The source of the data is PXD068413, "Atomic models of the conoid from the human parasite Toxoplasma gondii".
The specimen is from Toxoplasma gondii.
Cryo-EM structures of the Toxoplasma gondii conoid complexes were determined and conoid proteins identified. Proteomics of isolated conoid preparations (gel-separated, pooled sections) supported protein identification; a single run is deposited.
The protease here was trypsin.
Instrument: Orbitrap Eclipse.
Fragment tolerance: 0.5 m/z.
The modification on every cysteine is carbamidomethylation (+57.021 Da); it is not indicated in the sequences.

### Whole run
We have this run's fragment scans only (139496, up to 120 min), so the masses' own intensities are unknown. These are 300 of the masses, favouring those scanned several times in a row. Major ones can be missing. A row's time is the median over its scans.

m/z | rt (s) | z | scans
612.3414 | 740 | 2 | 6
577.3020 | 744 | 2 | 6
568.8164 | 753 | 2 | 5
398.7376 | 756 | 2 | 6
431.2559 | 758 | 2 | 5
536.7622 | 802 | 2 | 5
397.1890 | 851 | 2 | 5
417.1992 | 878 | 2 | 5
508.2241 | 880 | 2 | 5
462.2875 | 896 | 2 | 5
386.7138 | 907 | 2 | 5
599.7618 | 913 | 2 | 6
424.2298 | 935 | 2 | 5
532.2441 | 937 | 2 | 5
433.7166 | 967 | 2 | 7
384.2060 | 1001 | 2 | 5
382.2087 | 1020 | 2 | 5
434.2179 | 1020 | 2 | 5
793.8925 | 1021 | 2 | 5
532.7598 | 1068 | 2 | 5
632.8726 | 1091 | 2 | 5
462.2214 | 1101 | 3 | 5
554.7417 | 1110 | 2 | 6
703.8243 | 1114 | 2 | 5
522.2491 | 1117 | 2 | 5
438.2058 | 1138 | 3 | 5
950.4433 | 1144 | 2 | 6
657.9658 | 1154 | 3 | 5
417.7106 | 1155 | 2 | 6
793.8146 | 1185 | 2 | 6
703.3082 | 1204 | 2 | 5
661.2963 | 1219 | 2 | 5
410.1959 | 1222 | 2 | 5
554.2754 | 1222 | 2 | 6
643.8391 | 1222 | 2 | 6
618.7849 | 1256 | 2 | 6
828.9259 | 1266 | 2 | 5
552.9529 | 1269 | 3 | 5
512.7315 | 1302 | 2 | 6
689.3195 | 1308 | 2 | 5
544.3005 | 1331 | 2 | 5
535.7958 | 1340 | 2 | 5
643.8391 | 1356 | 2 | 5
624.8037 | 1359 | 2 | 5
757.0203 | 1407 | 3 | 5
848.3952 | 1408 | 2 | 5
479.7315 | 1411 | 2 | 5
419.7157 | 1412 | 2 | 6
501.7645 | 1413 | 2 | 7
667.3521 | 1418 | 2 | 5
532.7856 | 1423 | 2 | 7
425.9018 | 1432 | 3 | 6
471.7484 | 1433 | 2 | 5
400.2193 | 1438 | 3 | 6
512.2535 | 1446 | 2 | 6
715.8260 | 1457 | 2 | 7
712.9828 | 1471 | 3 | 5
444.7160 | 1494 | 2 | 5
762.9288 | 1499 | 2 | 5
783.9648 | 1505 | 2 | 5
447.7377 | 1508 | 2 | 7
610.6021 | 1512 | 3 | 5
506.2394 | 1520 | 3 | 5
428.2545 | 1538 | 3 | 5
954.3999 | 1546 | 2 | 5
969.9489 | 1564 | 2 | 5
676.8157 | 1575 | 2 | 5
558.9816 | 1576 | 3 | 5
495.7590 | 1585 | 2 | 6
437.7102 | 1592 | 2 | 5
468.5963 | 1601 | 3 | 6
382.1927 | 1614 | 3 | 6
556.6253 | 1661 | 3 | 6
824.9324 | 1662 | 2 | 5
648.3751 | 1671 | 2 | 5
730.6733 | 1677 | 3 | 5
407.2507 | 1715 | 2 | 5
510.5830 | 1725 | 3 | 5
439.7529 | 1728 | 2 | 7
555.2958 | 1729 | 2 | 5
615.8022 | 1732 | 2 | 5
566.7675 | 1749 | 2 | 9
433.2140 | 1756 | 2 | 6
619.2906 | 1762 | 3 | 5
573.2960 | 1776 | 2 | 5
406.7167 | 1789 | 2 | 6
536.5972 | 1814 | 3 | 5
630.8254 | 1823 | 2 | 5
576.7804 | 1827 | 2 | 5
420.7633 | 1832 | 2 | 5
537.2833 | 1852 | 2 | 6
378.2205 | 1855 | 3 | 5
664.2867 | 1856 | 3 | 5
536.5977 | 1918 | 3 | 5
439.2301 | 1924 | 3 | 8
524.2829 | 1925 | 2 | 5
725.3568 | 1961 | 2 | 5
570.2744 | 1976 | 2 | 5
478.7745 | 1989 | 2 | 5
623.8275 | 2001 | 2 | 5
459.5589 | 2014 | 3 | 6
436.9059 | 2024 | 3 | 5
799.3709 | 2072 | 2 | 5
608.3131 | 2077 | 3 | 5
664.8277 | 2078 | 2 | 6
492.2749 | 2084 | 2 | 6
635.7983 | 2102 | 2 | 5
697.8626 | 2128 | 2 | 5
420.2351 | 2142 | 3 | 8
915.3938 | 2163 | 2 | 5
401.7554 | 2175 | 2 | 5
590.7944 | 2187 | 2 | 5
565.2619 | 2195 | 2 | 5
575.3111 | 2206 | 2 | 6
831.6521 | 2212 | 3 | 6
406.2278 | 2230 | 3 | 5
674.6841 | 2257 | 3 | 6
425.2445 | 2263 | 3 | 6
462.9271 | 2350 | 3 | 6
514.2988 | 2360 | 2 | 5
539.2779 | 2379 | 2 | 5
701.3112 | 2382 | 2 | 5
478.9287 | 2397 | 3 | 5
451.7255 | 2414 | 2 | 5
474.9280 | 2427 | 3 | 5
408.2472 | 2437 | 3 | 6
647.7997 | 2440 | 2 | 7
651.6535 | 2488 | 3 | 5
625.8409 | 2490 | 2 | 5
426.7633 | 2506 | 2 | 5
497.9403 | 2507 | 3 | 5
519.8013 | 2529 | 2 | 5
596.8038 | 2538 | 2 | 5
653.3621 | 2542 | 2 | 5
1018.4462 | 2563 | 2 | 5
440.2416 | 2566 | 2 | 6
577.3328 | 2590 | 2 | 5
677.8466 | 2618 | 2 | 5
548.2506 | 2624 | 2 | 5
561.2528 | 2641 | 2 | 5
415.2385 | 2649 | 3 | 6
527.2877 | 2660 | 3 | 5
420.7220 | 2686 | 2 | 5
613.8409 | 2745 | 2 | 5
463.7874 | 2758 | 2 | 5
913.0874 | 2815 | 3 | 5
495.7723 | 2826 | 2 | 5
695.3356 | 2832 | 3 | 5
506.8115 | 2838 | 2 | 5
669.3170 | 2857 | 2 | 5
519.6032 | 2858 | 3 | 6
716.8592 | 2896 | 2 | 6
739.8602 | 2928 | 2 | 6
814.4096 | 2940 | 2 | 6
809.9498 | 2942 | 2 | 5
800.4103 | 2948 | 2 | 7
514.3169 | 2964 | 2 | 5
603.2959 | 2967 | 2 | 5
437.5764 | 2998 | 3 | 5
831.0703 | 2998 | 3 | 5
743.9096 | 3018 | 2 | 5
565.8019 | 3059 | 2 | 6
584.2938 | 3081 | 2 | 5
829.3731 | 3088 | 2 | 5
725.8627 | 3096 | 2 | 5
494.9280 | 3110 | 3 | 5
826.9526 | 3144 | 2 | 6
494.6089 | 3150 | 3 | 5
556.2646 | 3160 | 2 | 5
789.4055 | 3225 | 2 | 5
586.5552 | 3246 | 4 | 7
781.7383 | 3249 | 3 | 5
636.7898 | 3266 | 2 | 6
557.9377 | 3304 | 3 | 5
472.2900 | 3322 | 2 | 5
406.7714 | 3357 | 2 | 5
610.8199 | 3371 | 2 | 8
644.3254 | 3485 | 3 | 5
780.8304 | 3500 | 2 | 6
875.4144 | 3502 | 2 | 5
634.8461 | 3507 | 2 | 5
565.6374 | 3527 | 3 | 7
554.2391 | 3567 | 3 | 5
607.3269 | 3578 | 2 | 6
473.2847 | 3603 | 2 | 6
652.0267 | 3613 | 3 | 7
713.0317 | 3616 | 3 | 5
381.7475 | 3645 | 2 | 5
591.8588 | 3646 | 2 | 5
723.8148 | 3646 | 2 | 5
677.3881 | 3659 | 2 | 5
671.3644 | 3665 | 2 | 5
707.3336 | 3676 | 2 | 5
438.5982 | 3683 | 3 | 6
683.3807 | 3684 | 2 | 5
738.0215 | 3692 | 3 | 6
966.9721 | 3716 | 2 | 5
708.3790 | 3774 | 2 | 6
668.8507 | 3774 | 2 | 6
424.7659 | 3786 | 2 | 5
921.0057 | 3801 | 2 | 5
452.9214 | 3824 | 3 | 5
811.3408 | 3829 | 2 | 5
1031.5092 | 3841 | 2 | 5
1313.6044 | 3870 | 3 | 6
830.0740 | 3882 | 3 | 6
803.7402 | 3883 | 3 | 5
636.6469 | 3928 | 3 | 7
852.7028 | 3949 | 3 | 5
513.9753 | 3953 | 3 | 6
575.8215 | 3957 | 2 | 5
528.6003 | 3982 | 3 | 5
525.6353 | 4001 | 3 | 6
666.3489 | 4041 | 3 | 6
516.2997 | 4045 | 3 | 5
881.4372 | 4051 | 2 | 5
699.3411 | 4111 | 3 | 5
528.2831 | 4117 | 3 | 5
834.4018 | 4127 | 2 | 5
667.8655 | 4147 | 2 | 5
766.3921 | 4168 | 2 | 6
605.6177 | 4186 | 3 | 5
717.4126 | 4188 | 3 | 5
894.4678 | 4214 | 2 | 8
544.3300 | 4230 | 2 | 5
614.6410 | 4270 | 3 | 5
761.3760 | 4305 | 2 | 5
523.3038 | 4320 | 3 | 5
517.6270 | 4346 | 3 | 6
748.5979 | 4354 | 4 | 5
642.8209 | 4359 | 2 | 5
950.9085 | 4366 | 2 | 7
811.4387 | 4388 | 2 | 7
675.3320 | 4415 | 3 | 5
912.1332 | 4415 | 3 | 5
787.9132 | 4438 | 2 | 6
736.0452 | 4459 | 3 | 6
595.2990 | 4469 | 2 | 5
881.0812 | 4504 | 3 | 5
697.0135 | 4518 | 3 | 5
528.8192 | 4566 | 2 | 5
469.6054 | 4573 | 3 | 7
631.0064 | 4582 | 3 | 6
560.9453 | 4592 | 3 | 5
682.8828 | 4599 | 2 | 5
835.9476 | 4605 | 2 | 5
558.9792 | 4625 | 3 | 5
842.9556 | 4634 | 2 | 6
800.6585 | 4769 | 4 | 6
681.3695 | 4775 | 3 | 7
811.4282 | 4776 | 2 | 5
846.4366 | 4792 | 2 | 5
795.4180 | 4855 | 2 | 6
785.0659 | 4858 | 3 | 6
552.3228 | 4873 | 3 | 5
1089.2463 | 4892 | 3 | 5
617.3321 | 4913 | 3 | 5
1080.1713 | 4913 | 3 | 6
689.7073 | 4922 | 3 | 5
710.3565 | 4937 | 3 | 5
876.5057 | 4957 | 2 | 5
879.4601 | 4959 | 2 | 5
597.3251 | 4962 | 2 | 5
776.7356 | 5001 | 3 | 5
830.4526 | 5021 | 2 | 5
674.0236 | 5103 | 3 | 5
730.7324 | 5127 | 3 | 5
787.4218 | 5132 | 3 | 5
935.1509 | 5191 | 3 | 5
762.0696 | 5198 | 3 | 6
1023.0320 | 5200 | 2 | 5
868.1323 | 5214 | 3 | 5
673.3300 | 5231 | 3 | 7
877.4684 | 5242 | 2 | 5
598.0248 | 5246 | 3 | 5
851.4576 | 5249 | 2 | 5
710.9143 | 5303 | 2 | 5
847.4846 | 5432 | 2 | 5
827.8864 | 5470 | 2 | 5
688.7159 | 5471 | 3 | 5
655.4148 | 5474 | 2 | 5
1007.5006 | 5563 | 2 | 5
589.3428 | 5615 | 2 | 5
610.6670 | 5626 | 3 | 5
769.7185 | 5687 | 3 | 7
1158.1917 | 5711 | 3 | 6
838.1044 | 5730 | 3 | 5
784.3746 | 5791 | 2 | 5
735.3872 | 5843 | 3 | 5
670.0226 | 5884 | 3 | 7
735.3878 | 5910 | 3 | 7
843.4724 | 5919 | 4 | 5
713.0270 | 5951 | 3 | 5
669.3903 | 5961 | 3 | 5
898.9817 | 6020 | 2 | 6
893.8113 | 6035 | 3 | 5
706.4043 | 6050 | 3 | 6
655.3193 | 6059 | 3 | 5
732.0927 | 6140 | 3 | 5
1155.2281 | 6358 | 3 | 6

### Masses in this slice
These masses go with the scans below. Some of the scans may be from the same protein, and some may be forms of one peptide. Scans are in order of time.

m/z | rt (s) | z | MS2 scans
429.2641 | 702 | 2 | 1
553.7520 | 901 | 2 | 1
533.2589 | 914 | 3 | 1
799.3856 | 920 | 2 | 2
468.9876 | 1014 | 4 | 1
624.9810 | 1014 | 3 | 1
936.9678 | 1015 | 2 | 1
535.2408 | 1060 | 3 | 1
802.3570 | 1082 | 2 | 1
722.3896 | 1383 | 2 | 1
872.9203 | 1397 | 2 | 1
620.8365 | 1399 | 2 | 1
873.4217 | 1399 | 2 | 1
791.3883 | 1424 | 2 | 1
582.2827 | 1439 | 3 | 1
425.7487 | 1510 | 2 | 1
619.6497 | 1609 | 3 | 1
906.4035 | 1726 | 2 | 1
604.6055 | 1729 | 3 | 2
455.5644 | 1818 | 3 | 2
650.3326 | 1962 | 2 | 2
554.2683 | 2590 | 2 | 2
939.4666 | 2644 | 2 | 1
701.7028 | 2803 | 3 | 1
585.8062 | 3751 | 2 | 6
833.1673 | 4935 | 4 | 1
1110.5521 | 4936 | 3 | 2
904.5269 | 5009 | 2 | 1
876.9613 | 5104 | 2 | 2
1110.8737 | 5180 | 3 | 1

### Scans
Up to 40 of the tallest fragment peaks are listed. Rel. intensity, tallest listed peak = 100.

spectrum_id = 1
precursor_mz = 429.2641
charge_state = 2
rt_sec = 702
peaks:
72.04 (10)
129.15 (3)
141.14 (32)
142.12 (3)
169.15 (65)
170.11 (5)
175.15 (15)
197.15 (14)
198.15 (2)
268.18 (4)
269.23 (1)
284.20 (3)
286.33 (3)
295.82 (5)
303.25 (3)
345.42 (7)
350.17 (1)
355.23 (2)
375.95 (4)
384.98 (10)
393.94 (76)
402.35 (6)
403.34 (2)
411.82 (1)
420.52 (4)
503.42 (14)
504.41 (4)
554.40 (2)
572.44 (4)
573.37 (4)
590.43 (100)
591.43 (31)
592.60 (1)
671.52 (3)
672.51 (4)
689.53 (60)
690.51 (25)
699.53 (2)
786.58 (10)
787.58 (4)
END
Assignments:
ion	m/z
y(1) +R	175.15
y(2) +K	303.25
y(3) +V	402.35
y(4) +T	503.42
y(5) +S	590.43
y(5)^2+	295.82
y(6) +V	689.53
y(6)^2+	345.42
y(7) +P	786.58
y(7)^2+	393.94
b(2) +AP	169.15
b(3) +V	268.18
b(4) +S	355.23
y(2)-NH3	286.33
y(5)-H2O	572.44
y(5)-NH3	573.37
y(6)-H2O	671.52
y(6)-NH3	672.51
y(7)-H2O^2+	384.98
a(2)	141.14
p-H2O^2+	420.52
Imm-V	72.04
y(3) M+1	403.34
y(4) M+1	504.41
y(5) M+1	591.43
y(6) M+1	690.51
y(7) M+1	787.58
Interpretation: APVSTVKR
Conf.: 99%

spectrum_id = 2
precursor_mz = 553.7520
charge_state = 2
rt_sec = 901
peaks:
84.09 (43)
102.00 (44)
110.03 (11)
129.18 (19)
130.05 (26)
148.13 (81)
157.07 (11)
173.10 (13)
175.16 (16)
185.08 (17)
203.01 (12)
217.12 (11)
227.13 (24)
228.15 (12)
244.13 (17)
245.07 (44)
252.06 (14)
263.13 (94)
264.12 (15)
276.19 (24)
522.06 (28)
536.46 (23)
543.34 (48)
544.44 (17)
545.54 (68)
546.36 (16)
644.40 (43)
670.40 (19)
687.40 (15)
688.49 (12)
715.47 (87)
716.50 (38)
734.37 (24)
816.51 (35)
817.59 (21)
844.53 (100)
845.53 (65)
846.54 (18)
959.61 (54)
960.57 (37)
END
Assignments:
ion	m/z
y(1) +E	148.13
y(2) +D	263.13
b(5)	543.34
b(6) +T	644.40
b(7) +A	715.47
b(8) +E	844.53
b(9) +D	959.61
y(1)-H2O	130.05
a(7)	687.40
b(5) M+1	544.44
b(7) M+1	716.50
b(8) M+1	845.53
b(9) M+1	960.57
Interpretation: SARLDTAEDE
Conf.: 99%

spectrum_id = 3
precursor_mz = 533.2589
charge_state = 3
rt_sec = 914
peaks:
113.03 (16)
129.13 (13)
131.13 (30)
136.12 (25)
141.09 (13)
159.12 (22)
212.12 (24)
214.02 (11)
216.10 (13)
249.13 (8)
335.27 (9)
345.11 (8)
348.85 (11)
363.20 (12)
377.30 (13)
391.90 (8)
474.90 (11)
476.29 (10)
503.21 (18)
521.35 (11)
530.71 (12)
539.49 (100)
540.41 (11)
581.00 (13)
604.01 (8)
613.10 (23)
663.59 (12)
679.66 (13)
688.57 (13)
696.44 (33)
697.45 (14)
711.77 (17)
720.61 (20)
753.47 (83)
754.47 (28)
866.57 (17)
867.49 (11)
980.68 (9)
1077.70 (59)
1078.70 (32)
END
Assignments:
ion	m/z
y(4)	476.29
y(6) +YG	696.44
y(6)^2+	348.85
y(7) +G	753.47
y(7)^2+	377.30
y(8) +I	866.57
y(9) +N	980.68
y(10) +P	1077.70
y(10)^2+	539.49
y(11)^2+ +M[+15.9949]	613.10
y(12)^2+ +T	663.59
y(13)^2+ +N	720.61
b(2) +GT	159.12
b(5) +NTM[+15.9949]	521.35
y(1)-H2O	129.13
y(11)-H2O^2+	604.01
b(2)-H2O	141.09
b(5)-H2O	503.21
a(2)	131.13
Imm-Y	136.12
y(6) M+1	697.45
y(7) M+1	754.47
y(8) M+1	867.49
y(10) M+1	1078.70
Interpretation: GTNTM[+15.9949]PNIGYGSNKK
Conf.: 99%

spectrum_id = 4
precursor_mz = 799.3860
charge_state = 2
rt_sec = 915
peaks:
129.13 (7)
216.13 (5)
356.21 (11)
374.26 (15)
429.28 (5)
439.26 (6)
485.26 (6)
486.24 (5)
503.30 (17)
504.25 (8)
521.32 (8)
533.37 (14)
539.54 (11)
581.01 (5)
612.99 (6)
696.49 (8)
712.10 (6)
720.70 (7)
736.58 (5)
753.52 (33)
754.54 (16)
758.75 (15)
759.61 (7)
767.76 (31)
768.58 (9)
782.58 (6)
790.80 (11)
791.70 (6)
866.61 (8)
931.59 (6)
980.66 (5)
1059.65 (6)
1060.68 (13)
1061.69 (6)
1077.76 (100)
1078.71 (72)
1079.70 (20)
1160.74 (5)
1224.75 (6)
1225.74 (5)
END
Same neutral mass as scan 3, at another charge and at about the same time. The peaks in common include scan 3's y(6), y(7), y(8), y(9), y(10), y(10)^2+, y(11)^2+ and y(13)^2+.
Assignments:
ion	m/z
y(5)	533.37
y(6) +Y	696.49
y(7) +G	753.52
y(8) +I	866.61
y(9) +N	980.66
y(10) +P	1077.76
y(10)^2+	539.54
y(11) +M[+15.9949]	1224.75
y(11)^2+	612.99
y(13)^2+ +NT	720.70
b(4)	374.26
b(5) +M[+15.9949]	521.32
y(1)-H2O	129.13
y(7)-NH3	736.58
y(10)-H2O	1059.65
y(10)-NH3	1060.68
b(4)-H2O	356.21
b(5)-H2O	503.30
p-H2O^2+	790.80
y(7) M+1	754.54
y(10)-NH3 M+1	1061.69
y(10) M+1	1078.71
y(11) M+1	1225.74
Interpretation: GTNTM[+15.9949]PNIGYGSNKK
Conf.: 99%

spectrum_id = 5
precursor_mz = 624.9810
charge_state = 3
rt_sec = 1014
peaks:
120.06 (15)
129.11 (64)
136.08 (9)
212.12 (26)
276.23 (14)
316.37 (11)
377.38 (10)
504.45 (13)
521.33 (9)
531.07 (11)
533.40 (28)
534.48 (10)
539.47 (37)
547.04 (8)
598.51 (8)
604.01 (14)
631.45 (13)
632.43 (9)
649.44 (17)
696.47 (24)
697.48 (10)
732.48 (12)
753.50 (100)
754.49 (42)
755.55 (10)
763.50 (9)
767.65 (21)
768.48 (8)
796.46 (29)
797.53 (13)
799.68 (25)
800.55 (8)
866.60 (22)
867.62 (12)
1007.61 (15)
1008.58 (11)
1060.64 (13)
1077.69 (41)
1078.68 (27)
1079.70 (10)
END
Against scan 4, the neutral mass is about 275.16 Da heavier. The peaks in common include scan 4's y(5), y(6), y(7), y(8), y(10) and y(10)^2+. Moved by the same mass: scan 4's b(4) to 649.44 (b(6) here), b(5) to 796.46 (b(7) here).
Assignments:
ion	m/z
y(5)	533.40
y(6) +Y	696.47
y(7) +G	753.50
y(7)^2+	377.38
y(8) +I	866.60
y(10) +PN	1077.69
y(10)^2+	539.47
y(15)^2+	799.68
b(2) +FK	276.23
b(6)	649.44
b(7) +M[+15.9949]	796.46
b(9) +PN	1007.61
b(9)^2+	504.45
y(1)-H2O	129.11
y(10)-NH3	1060.64
y(11)-H2O^2+	604.01
b(6)-H2O	631.45
Imm-Y	136.08
y(5) M+1	534.48
y(6) M+1	697.48
y(7) M+1	754.49
b(7) M+1	797.53
y(8) M+1	867.62
b(9) M+1	1008.58
y(10) M+1	1078.68
Interpretation: FKGTNTM[+15.9949]PNIGYGSNKK
Conf.: 99%

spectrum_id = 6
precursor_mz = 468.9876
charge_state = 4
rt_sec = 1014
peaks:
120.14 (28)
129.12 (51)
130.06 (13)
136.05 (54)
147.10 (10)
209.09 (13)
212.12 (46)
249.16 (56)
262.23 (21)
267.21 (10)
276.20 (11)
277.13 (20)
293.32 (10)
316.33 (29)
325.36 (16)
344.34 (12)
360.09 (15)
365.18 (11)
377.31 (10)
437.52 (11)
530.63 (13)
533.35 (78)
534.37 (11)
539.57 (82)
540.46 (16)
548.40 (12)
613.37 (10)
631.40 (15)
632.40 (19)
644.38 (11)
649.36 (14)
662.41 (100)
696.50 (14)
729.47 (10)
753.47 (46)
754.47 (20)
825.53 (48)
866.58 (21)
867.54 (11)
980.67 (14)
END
Same neutral mass as scan 5, in a different charge state and at about the same time. The peaks in common include that scan's b(2), b(6), y(5), y(6), y(7), y(7)^2+, y(8) and y(10)^2+.
Assignments:
ion	m/z
y(1) +K	147.10
y(5)	533.35
y(5)^2+	267.21
y(6) +Y	696.50
y(7) +G	753.47
y(7)^2+	377.31
y(8) +I	866.58
y(9) +N	980.67
y(10)^2+ +P	539.57
y(10)^3+	360.09
b(2) +FK	276.20
b(5) +GTN	548.40
b(6) +T	649.36
b(6)^2+	325.36
y(1)-H2O	129.12
b(6)-H2O	631.40
b(6)-NH3	632.40
b(3)-NH3 or b(6)-H2O^2+	316.33
Imm-F	120.14
Imm-Y	136.05
y(5) M+1	534.37
y(7) M+1	754.47
y(8) M+1	867.54
Interpretation: FKGTNTM[+15.9949]PNIGYGSNKK
Conf.: 99%

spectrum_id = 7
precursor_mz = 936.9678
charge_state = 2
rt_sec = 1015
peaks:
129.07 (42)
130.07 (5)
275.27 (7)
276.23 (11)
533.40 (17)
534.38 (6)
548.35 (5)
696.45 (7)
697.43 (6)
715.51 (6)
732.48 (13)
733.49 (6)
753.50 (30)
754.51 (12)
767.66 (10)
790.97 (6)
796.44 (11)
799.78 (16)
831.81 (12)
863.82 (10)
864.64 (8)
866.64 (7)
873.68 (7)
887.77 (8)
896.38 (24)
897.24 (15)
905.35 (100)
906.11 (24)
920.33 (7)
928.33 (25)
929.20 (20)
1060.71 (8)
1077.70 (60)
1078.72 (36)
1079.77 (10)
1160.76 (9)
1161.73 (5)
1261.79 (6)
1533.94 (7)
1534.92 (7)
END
The same neutral mass as scan 5, at another charge and at about the same time. The peaks in common include that scan's b(2), b(7), y(5), y(6), y(7), y(8) and y(10).
Assignments:
ion	m/z
y(2) +KK	275.27
y(5) +GSN	533.40
y(6) +Y	696.45
y(7) +G	753.50
y(8) +I	866.64
y(10) +PN	1077.70
b(2) +FK	276.23
b(5) +GTN	548.35
b(7) +TM[+15.9949]	796.44
y(1)-H2O	129.07
y(10)-NH3	1060.71
b(11)-NH3	1160.76
y(15)^2+ or b(15)^2+	799.78
y(16)^2+ or b(16)^2+	863.82
p-H2O^2+	928.33
y(5) M+1	534.38
y(7) M+1	754.51
y(10) M+1	1078.72
b(11)-NH3 M+1	1161.73
Interpretation: FKGTNTM[+15.9949]PNIGYGSNKK
Conf.: 99%

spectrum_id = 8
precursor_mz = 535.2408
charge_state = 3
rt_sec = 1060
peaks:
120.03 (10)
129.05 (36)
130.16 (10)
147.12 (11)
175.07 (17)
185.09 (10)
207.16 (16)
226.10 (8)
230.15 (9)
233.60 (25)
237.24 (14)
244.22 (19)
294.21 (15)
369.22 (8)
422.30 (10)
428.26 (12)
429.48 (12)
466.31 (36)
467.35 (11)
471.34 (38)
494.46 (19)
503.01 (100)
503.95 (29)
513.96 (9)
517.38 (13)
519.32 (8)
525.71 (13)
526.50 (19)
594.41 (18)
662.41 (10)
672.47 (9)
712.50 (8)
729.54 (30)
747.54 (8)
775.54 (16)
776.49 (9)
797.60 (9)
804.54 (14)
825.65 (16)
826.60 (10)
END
Assignments:
ion	m/z
y(1) +R	175.07
y(3) +GH	369.22
y(4) +P	466.31
y(6) +GA	594.41
b(4)	519.32
y(2)-H2O	294.21
a(2)	207.16
Imm-F	120.03
y(4) M+1	467.35
Interpretation: SFFHM[+15.9949]GGETGAPGHR
Conf.: 90%

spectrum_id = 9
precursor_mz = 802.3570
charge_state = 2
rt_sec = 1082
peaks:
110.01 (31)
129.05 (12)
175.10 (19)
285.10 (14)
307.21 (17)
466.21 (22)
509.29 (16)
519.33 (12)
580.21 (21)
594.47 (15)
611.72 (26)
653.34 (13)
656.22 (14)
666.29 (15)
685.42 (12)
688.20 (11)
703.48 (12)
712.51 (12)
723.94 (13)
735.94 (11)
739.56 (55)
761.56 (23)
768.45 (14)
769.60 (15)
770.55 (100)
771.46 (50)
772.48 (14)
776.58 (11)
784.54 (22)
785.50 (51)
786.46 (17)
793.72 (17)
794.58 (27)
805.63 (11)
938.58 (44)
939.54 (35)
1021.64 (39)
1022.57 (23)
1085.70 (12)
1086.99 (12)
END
The same neutral mass as scan 8, in a different charge state and at about the same time. Shared peaks include that scan's y(1), y(4) and y(6).
Assignments:
ion	m/z
y(1) +R	175.10
y(4) +PGH	466.21
y(6) +GA	594.47
y(10)	938.58
y(11) +M[+15.9949]	1085.70
y(12)^2+ +H	611.72
y(13)^2+ +F	685.42
b(5)	666.29
b(4) or y(5)-H2O	519.33
p-H2O^2+	793.72
Imm-H	110.01
Interpretation: SFFHM[+15.9949]GGETGAPGHR
Conf.: 99%

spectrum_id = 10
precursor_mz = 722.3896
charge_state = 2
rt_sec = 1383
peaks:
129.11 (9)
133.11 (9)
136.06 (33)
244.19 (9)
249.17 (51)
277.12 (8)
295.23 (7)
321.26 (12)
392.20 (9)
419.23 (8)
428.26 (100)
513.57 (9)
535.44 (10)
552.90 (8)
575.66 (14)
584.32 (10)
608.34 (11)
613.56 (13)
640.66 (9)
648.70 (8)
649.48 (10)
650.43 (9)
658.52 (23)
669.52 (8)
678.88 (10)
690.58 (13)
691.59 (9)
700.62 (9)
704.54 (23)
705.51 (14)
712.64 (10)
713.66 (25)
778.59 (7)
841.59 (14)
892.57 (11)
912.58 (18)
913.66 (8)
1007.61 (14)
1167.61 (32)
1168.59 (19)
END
Assignments:
ion	m/z
y(6)	704.54
y(7) +H	841.59
y(8) +A	912.58
y(9)^2+ +I	513.57
y(11)^2+ +AE	613.56
b(4)	419.23
y(1)-H2O	129.11
y(9)-H2O	1007.61
p-H2O^2+	713.66
y(6) M+1	705.51
y(8) M+1	913.66
Interpretation: FAAEIAHNISSRK
Conf.: 99%

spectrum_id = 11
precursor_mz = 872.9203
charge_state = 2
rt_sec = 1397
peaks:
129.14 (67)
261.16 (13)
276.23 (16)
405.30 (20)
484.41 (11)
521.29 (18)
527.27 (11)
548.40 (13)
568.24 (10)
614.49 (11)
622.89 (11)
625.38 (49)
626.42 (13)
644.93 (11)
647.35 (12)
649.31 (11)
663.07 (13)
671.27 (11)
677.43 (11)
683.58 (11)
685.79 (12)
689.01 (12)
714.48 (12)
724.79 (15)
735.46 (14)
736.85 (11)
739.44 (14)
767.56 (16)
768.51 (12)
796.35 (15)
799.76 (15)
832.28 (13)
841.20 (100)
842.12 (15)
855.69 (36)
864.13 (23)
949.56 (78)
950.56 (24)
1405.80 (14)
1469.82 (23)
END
Compared with scan 7, the neutral mass is about 128.10 Da lighter. Shared peaks include scan 7's b(2), b(5) and b(7). Shifted by that mass: scan 7's y(5) to 405.30 (y(4) here), y(6) to 568.24 (y(5) here), y(7) to 625.38 (y(6) here), y(10) to 949.56 (y(9) here).
Assignments:
ion	m/z
y(2) +NK	261.16
y(4) +GS	405.30
y(5) +Y	568.24
y(6) +G	625.38
y(9) +PNI	949.56
y(14)	1469.82
y(14)^2+	735.46
b(2) +FK	276.23
b(5) +GTN	548.40
b(6) +T	649.31
b(7) +M[+15.9949]	796.35
y(1)-H2O	129.14
y(12)-H2O^2+	647.35
y(15)^2+ or b(15)^2+	799.76
p-H2O^2+	864.13
y(6) M+1	626.42
y(9) M+1	950.56
Interpretation: FKGTNTM[+15.9949]PNIGYGSNK
Conf.: 99%

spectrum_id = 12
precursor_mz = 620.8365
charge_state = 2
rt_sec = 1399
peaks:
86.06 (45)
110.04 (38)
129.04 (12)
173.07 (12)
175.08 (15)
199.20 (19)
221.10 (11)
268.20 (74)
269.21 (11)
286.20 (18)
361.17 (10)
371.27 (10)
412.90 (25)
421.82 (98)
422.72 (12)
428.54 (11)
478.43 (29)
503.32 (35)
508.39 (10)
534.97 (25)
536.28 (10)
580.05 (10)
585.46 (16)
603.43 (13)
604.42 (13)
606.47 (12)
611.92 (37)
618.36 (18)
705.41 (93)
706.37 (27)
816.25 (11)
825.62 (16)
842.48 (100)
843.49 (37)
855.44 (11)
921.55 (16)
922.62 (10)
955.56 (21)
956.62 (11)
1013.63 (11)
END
Assignments:
ion	m/z
y(1) +R	175.08
y(5)	503.32
y(6) +D	618.36
y(7) +S	705.41
y(8) +H	842.48
y(8)^2+	421.82
y(9) +I	955.56
y(9)^2+	478.43
y(10)^2+ +L	534.97
y(11)^2+ +T	585.46
b(2) +AT	173.07
b(3) +L	286.20
b(5) +IH	536.28
y(8)-H2O^2+	412.90
b(3)-H2O	268.20
a(5)	508.39
a(4) or y(3)-H2O	371.27
p-H2O^2+	611.92
Imm-L/I	86.06
Imm-H	110.04
y(7) M+1	706.37
y(8) M+1	843.49
y(9) M+1	956.62
Interpretation: ATLIHSDGGLTR
Conf.: 99%

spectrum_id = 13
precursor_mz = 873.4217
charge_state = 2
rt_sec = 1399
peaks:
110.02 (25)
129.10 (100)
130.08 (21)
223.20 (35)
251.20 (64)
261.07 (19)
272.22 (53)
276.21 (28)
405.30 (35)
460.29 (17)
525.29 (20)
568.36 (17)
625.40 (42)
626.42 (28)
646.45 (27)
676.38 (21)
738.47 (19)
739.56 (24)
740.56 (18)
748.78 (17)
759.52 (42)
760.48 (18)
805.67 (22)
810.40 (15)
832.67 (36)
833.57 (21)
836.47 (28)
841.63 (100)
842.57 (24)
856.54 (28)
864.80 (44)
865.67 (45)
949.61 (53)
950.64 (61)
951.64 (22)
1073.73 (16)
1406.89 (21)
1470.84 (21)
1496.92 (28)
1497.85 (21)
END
Assignments:
ion	m/z
y(2) +NK	261.07
y(4) +GS	405.30
y(5) +Y	568.36
y(6) +G	625.40
y(7) +I	738.47
y(9) +PN	949.61
b(2) +FK	276.21
y(1)-H2O	129.10
p-NH3^2+	864.80
Interpretation: FKGTNTM[+15.9949]PNIGYGSNK isolated at M+1
Conf.: 90%

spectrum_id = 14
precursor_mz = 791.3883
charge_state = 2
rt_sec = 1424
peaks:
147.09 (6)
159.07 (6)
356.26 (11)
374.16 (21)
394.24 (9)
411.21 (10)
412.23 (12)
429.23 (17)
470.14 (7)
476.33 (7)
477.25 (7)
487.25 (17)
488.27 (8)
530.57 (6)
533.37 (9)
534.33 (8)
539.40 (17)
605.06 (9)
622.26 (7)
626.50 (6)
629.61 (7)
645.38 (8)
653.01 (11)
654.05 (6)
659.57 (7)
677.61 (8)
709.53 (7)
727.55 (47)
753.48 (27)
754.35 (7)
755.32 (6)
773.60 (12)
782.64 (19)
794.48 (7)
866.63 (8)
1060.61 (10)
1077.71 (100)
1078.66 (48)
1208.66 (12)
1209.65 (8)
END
Compared with scan 3, the neutral mass is about 15.99 Da lighter. The peaks in common include scan 3's b(2), y(4), y(7), y(8), y(10) and y(10)^2+. Shifted by that mass, divided by the ion's charge: scan 3's y(11)^2+ to 605.06.
Assignments:
ion	m/z
y(1) +K	147.09
y(4) +SNK	476.33
y(5) +G	533.37
y(7) +GY	753.48
y(8) +I	866.63
y(10) +PN	1077.71
y(10)^2+	539.40
y(11) +M	1208.66
y(11)^2+	605.06
b(2) +GT	159.07
b(4) +NT	374.16
y(10)-NH3	1060.61
b(4)-H2O	356.26
b(5)-H2O	487.25
p-H2O^2+	782.64
y(7) M+1	754.35
y(10) M+1	1078.66
y(11) M+1	1209.65
Interpretation: GTNTMPNIGYGSNKK
Conf.: 99%

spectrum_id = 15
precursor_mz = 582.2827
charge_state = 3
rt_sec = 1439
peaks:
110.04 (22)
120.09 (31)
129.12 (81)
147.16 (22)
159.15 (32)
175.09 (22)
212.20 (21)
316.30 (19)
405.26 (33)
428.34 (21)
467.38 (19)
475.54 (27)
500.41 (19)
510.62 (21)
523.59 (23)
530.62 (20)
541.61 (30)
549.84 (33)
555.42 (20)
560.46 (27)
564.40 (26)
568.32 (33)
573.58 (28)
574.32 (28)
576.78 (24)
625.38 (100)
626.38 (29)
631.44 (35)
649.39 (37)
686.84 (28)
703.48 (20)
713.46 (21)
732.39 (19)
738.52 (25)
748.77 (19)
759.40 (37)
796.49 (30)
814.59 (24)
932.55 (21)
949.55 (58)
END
The same neutral mass as scan 11, in a different charge state. Shared peaks include scan 11's b(6), b(7), y(4), y(5), y(6) and y(9).
Assignments:
ion	m/z
y(1) +K	147.16
y(4) +GSN	405.26
y(5) +Y	568.32
y(6) +G	625.38
y(7) +I	738.52
y(9) +PN	949.55
y(9)^2+	475.54
b(6)	649.39
b(7) +M[+15.9949]	796.49
y(1)-H2O	129.12
y(9)-NH3	932.55
b(6)-H2O	631.44
b(3)-NH3 or b(6)-H2O^2+	316.30
Imm-F	120.09
y(6) M+1	626.38
Interpretation: FKGTNTM[+15.9949]PNIGYGSNK
Conf.: 99%

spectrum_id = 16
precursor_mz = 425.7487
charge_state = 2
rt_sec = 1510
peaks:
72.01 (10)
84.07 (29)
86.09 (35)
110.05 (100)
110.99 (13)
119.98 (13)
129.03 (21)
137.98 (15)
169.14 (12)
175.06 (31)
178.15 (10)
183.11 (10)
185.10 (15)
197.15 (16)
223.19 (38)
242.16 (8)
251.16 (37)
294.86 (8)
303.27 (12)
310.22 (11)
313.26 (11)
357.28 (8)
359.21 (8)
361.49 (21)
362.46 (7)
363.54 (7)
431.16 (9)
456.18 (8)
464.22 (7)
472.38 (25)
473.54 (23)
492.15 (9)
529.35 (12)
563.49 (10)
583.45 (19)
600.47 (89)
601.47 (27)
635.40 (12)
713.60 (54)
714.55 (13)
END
Assignments: none
Interpretation: unidentified

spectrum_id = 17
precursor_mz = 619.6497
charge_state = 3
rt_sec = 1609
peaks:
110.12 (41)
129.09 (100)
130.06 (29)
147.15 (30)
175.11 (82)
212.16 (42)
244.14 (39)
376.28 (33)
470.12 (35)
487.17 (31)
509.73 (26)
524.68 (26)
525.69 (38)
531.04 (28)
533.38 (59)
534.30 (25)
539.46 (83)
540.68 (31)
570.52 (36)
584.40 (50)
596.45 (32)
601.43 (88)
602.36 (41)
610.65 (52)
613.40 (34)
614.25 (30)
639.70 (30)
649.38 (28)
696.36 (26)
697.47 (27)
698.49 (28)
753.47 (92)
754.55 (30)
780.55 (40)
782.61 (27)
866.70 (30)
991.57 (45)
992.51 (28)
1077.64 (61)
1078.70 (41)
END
Against scan 7, this peptide measures about 15.99 Da lighter. Recurring here: scan 7's y(5), y(6), y(7) and y(10). Shifted by that mass: that scan's b(7) to 780.55.
Assignments:
ion	m/z
y(1) +K	147.15
y(5)	533.38
y(6) +Y	696.36
y(7) +G	753.47
y(10) +PNI	1077.64
y(10)^2+	539.46
b(6)	649.38
b(7) +M	780.55
b(9) +PN	991.57
y(15)-H2O^2+	782.61
y(5) M+1	534.30
y(7) M+1	754.55
b(9) M+1	992.51
y(10) M+1	1078.70
Interpretation: FKGTNTMPNIGYGSNKK
Conf.: 90%

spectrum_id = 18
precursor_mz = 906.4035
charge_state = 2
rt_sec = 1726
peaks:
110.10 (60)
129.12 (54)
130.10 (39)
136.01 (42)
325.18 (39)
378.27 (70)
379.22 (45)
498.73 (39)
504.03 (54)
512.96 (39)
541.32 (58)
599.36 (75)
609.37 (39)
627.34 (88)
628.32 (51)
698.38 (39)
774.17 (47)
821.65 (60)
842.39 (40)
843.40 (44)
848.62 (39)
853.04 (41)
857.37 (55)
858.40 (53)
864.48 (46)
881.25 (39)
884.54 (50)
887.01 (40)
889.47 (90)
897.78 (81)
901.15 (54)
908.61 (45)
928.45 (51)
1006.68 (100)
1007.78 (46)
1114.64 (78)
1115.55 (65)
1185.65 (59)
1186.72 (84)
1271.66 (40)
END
Assignments:
ion	m/z
y(3) +CAK	378.27
y(4) +Y	541.32
y(7) +TSQ	857.37
y(8) +A	928.45
y(10) +GE	1114.64
y(11) +A	1185.65
y(15)^2+	821.65
b(6)	627.34
b(7) +A	698.38
b(9) +GE	884.54
b(13)	1271.66
y(1)-H2O	129.12
b(6)-H2O	609.37
p-H2O^2+	897.78
Imm-H	110.10
Imm-Y	136.01
y(10) M+1	1115.55
Interpretation: AVFDGHAGEATSQYCAK
Conf.: 90%

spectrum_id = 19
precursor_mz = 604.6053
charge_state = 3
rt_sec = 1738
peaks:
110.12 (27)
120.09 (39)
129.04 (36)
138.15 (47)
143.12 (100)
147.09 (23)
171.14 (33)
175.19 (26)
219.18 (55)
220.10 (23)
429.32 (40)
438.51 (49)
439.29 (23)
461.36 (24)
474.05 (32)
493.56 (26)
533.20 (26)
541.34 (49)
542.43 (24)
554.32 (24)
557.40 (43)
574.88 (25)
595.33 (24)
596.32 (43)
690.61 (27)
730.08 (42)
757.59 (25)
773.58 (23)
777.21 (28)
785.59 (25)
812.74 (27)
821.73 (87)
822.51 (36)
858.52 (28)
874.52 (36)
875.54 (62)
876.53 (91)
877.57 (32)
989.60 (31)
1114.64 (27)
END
The same neutral mass as scan 18, in a different charge state and at about the same time. Shared peaks include that scan's y(4), y(10) and y(15)^2+.
Assignments:
ion	m/z
y(1) +K	147.09
y(4) +YCA	541.34
y(7)^2+ +TSQ	429.32
y(10) +GEA	1114.64
y(13)^2+ +GHA	690.61
y(15)^2+ +FD	821.73
b(2) +AV	171.14
y(1)-H2O	129.04
a(2)	143.12
y(15)-H2O^2+ or y(15)-NH3^2+	812.74
Imm-H	110.12
Imm-F	120.09
y(4) M+1	542.43
Interpretation: AVFDGHAGEATSQYCAK
Conf.: 90%

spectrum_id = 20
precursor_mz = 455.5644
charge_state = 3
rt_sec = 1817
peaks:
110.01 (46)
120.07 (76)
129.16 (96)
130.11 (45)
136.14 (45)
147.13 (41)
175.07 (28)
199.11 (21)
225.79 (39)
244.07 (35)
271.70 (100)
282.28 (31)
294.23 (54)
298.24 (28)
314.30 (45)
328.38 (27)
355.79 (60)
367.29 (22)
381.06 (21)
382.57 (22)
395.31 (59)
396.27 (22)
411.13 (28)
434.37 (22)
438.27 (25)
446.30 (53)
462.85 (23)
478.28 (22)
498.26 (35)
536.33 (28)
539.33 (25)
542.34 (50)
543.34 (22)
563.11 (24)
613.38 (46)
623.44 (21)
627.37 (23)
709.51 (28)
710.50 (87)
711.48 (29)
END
Assignments:
ion	m/z
y(1) +K	147.13
y(2) +F	294.23
y(4) +GF	498.26
y(5) +N[+0.9840]	613.38
y(6) +P	710.50
y(6)^2+	355.79
b(3) +TRH	395.31
b(4) +M[+15.9949]	542.34
b(4)^2+	271.70
b(5)^2+ +L	328.38
b(7)^2+ +PN[+0.9840]	434.37
b(8)^2+ +G	462.85
b(9)^2+ +F	536.33
y(1)-H2O	129.16
a(3)	367.29
Imm-H	110.01
Imm-F	120.07
b(3) M+1	396.27
b(4) M+1	543.34
y(6) M+1	711.48
Interpretation: TRHM[+15.9949]LPN[+0.9840]GFFK
Conf.: 99%

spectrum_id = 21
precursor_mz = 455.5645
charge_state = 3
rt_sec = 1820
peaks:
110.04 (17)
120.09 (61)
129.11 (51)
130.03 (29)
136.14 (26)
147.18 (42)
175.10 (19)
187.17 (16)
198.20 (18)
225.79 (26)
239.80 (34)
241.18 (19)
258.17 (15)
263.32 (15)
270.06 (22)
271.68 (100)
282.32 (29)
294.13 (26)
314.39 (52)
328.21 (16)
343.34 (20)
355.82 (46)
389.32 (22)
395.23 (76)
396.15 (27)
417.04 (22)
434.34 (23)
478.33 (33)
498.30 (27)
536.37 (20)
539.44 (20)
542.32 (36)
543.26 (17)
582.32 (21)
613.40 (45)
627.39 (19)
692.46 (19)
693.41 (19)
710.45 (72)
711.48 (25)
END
The same precursor as scan 20 and at about the same time. Recurring here: that scan's b(7)^2+, b(9)^2+, y(1), y(2), y(4), y(5), y(6) and y(6)^2+.
Assignments:
ion	m/z
y(1) +K	147.18
y(2) +F	294.13
y(4) +GF	498.30
y(5) +N[+0.9840]	613.40
y(6) +P	710.45
y(6)^2+	355.82
b(2) +TR	258.17
b(3) +H	395.23
b(3)^2+	198.20
b(4) +M[+15.9949]	542.32
b(4)^2+	271.68
b(5)^2+ +L	328.21
b(7)^2+ +PN[+0.9840]	434.34
b(9)^2+ +GF	536.37
b(2)-NH3	241.18
Imm-H	110.04
Imm-F	120.09
b(3) M+1	396.15
b(4) M+1	543.26
y(6) M+1	711.48
Interpretation: TRHM[+15.9949]LPN[+0.9840]GFFK
Conf.: 98%

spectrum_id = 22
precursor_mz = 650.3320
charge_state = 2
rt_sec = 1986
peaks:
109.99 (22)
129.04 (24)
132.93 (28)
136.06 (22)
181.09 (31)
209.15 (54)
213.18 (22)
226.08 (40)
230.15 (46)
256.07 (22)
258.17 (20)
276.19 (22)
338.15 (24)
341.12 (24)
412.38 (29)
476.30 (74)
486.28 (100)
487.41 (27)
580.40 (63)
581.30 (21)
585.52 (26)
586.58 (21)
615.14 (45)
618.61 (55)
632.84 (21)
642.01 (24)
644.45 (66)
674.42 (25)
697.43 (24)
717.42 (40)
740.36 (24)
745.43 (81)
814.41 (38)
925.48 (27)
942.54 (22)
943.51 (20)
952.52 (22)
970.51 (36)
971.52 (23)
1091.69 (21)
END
Assignments:
ion	m/z
y(2) +EK	276.19
y(4) +PL	486.28
y(5) +V	585.52
y(9)	1091.69
y(10)^2+ +H	615.14
b(2) +AH	209.15
b(3) +E	338.15
b(7)	814.41
y(1)-H2O	129.04
y(2)-H2O	258.17
a(2)	181.09
Imm-H	109.99
y(4) M+1	487.41
Interpretation: AHEETFVPLEK
Conf.: 99%

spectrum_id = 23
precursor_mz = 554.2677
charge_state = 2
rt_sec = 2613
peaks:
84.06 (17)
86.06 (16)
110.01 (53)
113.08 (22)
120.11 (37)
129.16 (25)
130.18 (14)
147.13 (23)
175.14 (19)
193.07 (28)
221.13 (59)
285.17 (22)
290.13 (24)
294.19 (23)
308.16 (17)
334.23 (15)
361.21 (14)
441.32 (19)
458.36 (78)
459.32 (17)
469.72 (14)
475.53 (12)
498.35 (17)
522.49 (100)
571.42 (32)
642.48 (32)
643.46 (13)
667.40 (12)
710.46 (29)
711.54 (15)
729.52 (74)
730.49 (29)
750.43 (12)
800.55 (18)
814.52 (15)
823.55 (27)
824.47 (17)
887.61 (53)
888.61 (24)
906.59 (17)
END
Compared with scan 20, this peptide measures about 257.15 Da lighter. Shared peaks include scan 20's y(1), y(2), y(4) and y(6). Shifted by that mass, divided by the ion's charge: scan 20's b(4) to 285.17 (b(2) here), b(8)^2+ to 334.23 (b(6)^2+ here).
Assignments:
ion	m/z
y(1) +K	147.13
y(2) +F	294.19
y(3) +F	441.32
y(4) +G	498.35
y(6) +PN[+0.9840]	710.46
y(7) +L	823.55
b(2) +HM[+15.9949]	285.17
b(6)	667.40
b(6)^2+	334.23
b(7) +F	814.52
y(1)-H2O	129.16
Imm-L/I	86.06
Imm-F	120.11
y(6) M+1	711.54
y(7) M+1	824.47
Interpretation: HM[+15.9949]LPN[+0.9840]GFFK
Conf.: 98%

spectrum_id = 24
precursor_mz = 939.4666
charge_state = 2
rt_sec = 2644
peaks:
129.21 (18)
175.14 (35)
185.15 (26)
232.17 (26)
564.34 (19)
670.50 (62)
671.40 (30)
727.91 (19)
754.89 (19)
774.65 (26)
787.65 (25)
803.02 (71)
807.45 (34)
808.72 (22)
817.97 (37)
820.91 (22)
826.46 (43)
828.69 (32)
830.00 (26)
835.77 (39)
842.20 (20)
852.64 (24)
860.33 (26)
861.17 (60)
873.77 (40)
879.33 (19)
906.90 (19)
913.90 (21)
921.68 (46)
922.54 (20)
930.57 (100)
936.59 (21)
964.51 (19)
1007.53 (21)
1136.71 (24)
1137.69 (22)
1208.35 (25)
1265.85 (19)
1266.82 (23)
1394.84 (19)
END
Assignments:
ion	m/z
y(1) +R	175.14
y(2) +G	232.17
y(6)	670.50
y(7) +H	807.45
y(8) +E	936.59
y(9) +A	1007.53
y(10) +E	1136.71
y(11) +E	1265.85
y(12) +E	1394.84
y(14)^2+ +QE	826.46
b(10)	1208.35
b(13)^2+ +PEL	774.65
b(15)^2+ +VG	852.64
p-H2O^2+	930.57
y(6) M+1	671.40
Interpretation: LIQEEEEAEHPELVGR
Conf.: 99%

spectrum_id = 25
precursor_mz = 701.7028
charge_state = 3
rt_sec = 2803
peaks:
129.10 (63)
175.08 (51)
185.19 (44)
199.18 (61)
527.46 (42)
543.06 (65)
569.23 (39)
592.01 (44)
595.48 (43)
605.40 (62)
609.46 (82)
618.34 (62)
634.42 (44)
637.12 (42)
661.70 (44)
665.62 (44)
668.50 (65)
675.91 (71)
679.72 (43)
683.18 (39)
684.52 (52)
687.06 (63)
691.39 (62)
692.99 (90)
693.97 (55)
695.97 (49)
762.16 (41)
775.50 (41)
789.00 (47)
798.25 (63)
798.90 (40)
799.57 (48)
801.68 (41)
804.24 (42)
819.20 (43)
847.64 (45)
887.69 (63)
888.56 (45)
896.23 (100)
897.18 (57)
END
Assignments:
ion	m/z
y(1) +R	175.08
y(5)	527.46
y(9)	799.57
y(12)^2+ +NHS	569.23
y(14)^2+ +VV	668.50
y(17)^2+ +TSA	798.25
y(18)^2+ +V	847.64
y(19)^2+ +P	896.23
b(2) +TP	199.18
b(12)^2+	609.46
b(17)^2+	789.00
p-H2O^3+	695.97
Interpretation: TPNPVTSAVVNHSASGGAALPR
Conf.: 99%

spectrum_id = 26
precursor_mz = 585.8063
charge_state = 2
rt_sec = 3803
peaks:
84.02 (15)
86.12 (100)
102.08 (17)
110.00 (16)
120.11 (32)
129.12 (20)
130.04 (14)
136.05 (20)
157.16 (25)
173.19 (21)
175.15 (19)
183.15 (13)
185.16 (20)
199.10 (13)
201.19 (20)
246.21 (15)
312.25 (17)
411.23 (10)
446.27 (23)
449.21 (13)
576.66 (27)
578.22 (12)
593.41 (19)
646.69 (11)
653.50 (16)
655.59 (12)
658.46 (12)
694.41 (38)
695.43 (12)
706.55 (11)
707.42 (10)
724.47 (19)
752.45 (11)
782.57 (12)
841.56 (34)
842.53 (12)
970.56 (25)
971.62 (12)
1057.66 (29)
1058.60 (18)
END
Assignments:
ion	m/z
y(2) +VK	246.21
y(4) +AE	446.27
y(5) +F	593.41
y(6) +T	694.41
y(7) +F	841.56
y(8) +E	970.56
y(9) +S	1057.66
b(2) +LS	201.19
b(5) +EFT	578.22
y(1)-H2O	129.12
b(2)-H2O	183.15
b(3)-H2O	312.25
a(2)	173.19
a(4)	449.21
Imm-F	120.11
y(6) M+1	695.43
y(7) M+1	842.53
y(8) M+1	971.62
y(9) M+1	1058.60
Interpretation: LSEFTFAEVK
Conf.: 99%

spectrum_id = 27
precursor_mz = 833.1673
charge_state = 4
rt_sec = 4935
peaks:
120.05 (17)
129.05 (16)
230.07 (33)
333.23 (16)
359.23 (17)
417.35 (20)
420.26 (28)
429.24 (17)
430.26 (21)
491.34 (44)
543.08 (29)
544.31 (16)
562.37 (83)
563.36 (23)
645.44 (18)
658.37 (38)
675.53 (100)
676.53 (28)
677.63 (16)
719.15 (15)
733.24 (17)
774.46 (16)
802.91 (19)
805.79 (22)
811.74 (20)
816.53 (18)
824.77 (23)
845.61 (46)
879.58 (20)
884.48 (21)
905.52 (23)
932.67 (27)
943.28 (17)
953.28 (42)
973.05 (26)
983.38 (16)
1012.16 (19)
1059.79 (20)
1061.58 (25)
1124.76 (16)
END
Assignments:
ion	m/z
y(3) +ASR	333.23
y(4) +S	420.26
y(5) +A	491.34
y(6) +A	562.37
y(7) +L	675.53
y(9) +GI	845.61
y(10) +S	932.67
y(11) +E	1061.58
y(22)^2+	1124.76
b(2) +TQ	230.07
b(3) +E	359.23
b(4) +A	430.26
b(6) +LD	658.37
b(8) +PE	884.48
y(19)-H2O^2+	973.05
y(6) M+1	563.36
y(7) M+1	676.53
Interpretation: TQEALDPEVVDLGKPSPYAEEESGILAASASR
Conf.: 99%

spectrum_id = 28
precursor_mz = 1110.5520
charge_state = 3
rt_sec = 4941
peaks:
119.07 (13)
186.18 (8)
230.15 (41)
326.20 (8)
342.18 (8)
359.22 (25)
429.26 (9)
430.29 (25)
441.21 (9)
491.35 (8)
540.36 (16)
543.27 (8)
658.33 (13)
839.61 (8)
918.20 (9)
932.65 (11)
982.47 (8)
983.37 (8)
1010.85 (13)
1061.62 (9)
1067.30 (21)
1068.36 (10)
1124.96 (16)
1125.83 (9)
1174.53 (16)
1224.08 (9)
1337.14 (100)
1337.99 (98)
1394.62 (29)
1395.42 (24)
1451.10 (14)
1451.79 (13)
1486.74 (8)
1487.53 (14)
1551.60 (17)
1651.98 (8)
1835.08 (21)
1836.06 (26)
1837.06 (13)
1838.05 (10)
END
The same neutral mass as scan 27, in a different charge state and at about the same time. The peaks in common include scan 27's b(2), b(3), b(4), b(6), y(5), y(10), y(11) and y(22)^2+.
Assignments:
ion	m/z
y(5)	491.35
y(10)	932.65
y(11) +E	1061.62
y(18)	1835.08
y(18)^2+	918.20
y(19)^2+ +K	982.47
y(20)^2+ +G	1010.85
y(21)^2+ +L	1067.30
y(22)^2+ +D	1124.96
y(23)^2+ +V	1174.53
y(24)^2+ +V	1224.08
y(26)^2+ +PE	1337.14
y(27)^2+ +D	1394.62
y(28)^2+ +L	1451.10
y(29)^2+ +A	1486.74
b(2) +TQ	230.15
b(3) +E	359.22
b(4) +A	430.29
b(5) +L	543.27
b(6) +D	658.33
b(3)-NH3	342.18
a(16)	1651.98
y(18) M+1	1836.06
Interpretation: TQEALDPEVVDLGKPSPYAEEESGILAASASR
Conf.: 90%

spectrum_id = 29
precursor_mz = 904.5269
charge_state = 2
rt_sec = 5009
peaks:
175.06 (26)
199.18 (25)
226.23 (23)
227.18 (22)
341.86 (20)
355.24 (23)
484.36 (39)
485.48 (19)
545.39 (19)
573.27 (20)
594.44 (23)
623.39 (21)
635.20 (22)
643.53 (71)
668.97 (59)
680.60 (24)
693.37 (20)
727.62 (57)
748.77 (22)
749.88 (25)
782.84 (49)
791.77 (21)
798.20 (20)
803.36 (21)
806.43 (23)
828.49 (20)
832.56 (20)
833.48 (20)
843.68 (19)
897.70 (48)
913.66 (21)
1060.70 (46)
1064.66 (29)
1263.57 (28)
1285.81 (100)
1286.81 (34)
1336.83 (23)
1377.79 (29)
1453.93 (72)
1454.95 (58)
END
Assignments:
ion	m/z
y(1) +R	175.06
y(4) +PVL	484.36
y(8)	913.66
y(9) +F	1060.70
y(11) +PQ	1285.81
y(11)^2+	643.53
y(13) +PA	1453.93
y(13)^2+	727.62
y(14)^2+ +Q	791.77
b(3) +LLQ	355.24
a(2)	199.18
y(11) M+1	1286.81
y(13) M+1	1454.95
Interpretation: LLQPAPQFSTQIPVLR
Conf.: 99%

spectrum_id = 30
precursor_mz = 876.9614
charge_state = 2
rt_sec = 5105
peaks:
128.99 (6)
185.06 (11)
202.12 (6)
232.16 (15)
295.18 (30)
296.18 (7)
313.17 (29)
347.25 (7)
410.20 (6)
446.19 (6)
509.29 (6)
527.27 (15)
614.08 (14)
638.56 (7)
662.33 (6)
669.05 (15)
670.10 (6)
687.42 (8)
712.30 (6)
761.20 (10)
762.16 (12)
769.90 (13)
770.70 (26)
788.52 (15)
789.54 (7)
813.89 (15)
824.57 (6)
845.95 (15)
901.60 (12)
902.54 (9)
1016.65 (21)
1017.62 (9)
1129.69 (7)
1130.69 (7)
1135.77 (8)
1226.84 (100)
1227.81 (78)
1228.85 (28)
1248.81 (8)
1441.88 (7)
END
Assignments: none
Interpretation: unknown

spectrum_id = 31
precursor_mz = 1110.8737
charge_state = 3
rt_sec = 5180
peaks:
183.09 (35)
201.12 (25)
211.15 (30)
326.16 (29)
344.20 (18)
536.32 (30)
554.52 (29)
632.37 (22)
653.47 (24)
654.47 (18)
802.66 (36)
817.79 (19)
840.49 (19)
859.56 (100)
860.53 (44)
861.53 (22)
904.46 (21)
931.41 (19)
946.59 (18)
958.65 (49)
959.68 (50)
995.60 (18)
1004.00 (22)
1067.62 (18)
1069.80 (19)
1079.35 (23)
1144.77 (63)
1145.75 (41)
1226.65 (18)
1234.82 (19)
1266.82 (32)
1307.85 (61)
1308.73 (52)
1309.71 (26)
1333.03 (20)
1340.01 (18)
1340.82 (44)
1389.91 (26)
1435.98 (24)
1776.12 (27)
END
Assignments:
ion	m/z
y(5)	632.37
y(7) +GL	802.66
y(8) +G	859.56
y(9) +V	958.65
y(11) +GE	1144.77
y(12) +Y	1307.85
y(13) +Q	1435.98
y(17)	1776.12
y(20)^2+ +HED	1079.35
y(24)^2+	1340.01
b(3) +EVD	344.20
b(5) +PL	554.52
b(6) +V	653.47
y(10)-H2O	1069.80
b(2)-H2O	211.15
b(3)-H2O	326.16
b(5)-H2O	536.32
a(2)	201.12
y(8) M+1	860.53
y(11) M+1	1145.75
y(12) M+1	1308.73
Interpretation: EVDPLVFNM[+15.9949]LHEDPGSVQYGEVGGLSEQIR
Conf.: 90%

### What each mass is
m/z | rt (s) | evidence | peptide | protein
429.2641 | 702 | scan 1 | APVSTVKR | RPL32
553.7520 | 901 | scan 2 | SARLDTAEDE | RPL32
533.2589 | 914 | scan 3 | GTNTM[+15.9949]PNIGYGSNKK | RPL32
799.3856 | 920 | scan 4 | GTNTM[+15.9949]PNIGYGSNKK | RPL32
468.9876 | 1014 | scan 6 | FKGTNTM[+15.9949]PNIGYGSNKK | RPL32
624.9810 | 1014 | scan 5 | FKGTNTM[+15.9949]PNIGYGSNKK | RPL32
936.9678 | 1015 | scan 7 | FKGTNTM[+15.9949]PNIGYGSNKK | RPL32
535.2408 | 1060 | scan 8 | SFFHM[+15.9949]GGETGAPGHR | protein-serine/threonine phosphatase (A0A125YZH2)
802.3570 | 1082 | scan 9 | SFFHM[+15.9949]GGETGAPGHR | protein-serine/threonine phosphatase (A0A125YZH2)
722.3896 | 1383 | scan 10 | FAAEIAHNISSRK | RPL32
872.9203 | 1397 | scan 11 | FKGTNTM[+15.9949]PNIGYGSNK | RPL32
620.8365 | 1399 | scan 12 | ATLIHSDGGLTR | protein-serine/threonine phosphatase (A0A125YZH2)
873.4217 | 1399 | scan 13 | FKGTNTM[+15.9949]PNIGYGSNK isolated at M+1 | RPL32
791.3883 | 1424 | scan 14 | GTNTMPNIGYGSNKK | RPL32
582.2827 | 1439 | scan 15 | FKGTNTM[+15.9949]PNIGYGSNK | RPL32
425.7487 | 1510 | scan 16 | no label | -
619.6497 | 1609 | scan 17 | FKGTNTMPNIGYGSNKK | RPL32
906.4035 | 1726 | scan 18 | AVFDGHAGEATSQYCAK | protein-serine/threonine phosphatase (A0A125YZH2)
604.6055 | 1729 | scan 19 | AVFDGHAGEATSQYCAK | protein-serine/threonine phosphatase (A0A125YZH2)
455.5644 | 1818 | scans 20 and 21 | TRHM[+15.9949]LPN[+0.9840]GFFK | RPL32
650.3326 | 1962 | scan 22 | AHEETFVPLEK | protein-serine/threonine phosphatase (A0A125YZH2)
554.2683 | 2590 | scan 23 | HM[+15.9949]LPN[+0.9840]GFFK | RPL32
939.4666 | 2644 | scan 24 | LIQEEEEAEHPELVGR | protein-serine/threonine phosphatase (A0A125YZH2)
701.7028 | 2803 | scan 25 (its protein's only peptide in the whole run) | TPNPVTSAVVNHSASGGAALPR | Uncharacterized protein (S8GJZ2) (rests on one peptide)
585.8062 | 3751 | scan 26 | LSEFTFAEVK | protein-serine/threonine phosphatase (A0A125YZH2)
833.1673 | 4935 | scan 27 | TQEALDPEVVDLGKPSPYAEEESGILAASASR | protein-serine/threonine phosphatase (A0A125YZH2)
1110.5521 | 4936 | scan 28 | TQEALDPEVVDLGKPSPYAEEESGILAASASR | protein-serine/threonine phosphatase (A0A125YZH2)
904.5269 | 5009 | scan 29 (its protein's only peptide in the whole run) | LLQPAPQFSTQIPVLR | Uncharacterized protein (S8F2J8) (rests on one peptide)
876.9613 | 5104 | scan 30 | no label | -
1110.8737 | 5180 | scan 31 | EVDPLVFNM[+15.9949]LHEDPGSVQYGEVGGLSEQIR | 26S proteasome regulatory subunit (S8G6I9)

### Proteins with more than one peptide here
- Scans 1, 2, 3, 4, 5, 6, 7, 10, 11, 13, 14, 15, 17, 20, 21 and 23: 8 peptides of Ribosomal protein RPL32 (RPL32, A0A125YTP4). These scans cover residues 2-9, 48-75, 94-106 and 125-134 of its 134 residues.
- Scans 8, 9, 12, 18, 19, 22, 24, 26, 27 and 28: 7 peptides of protein-serine/threonine phosphatase (TGME49_270320, A0A125YZH2). These scans cover residues 69-100, 111-125, 209-225, 234-243, 292-318 and 347-358 of its 538 residues.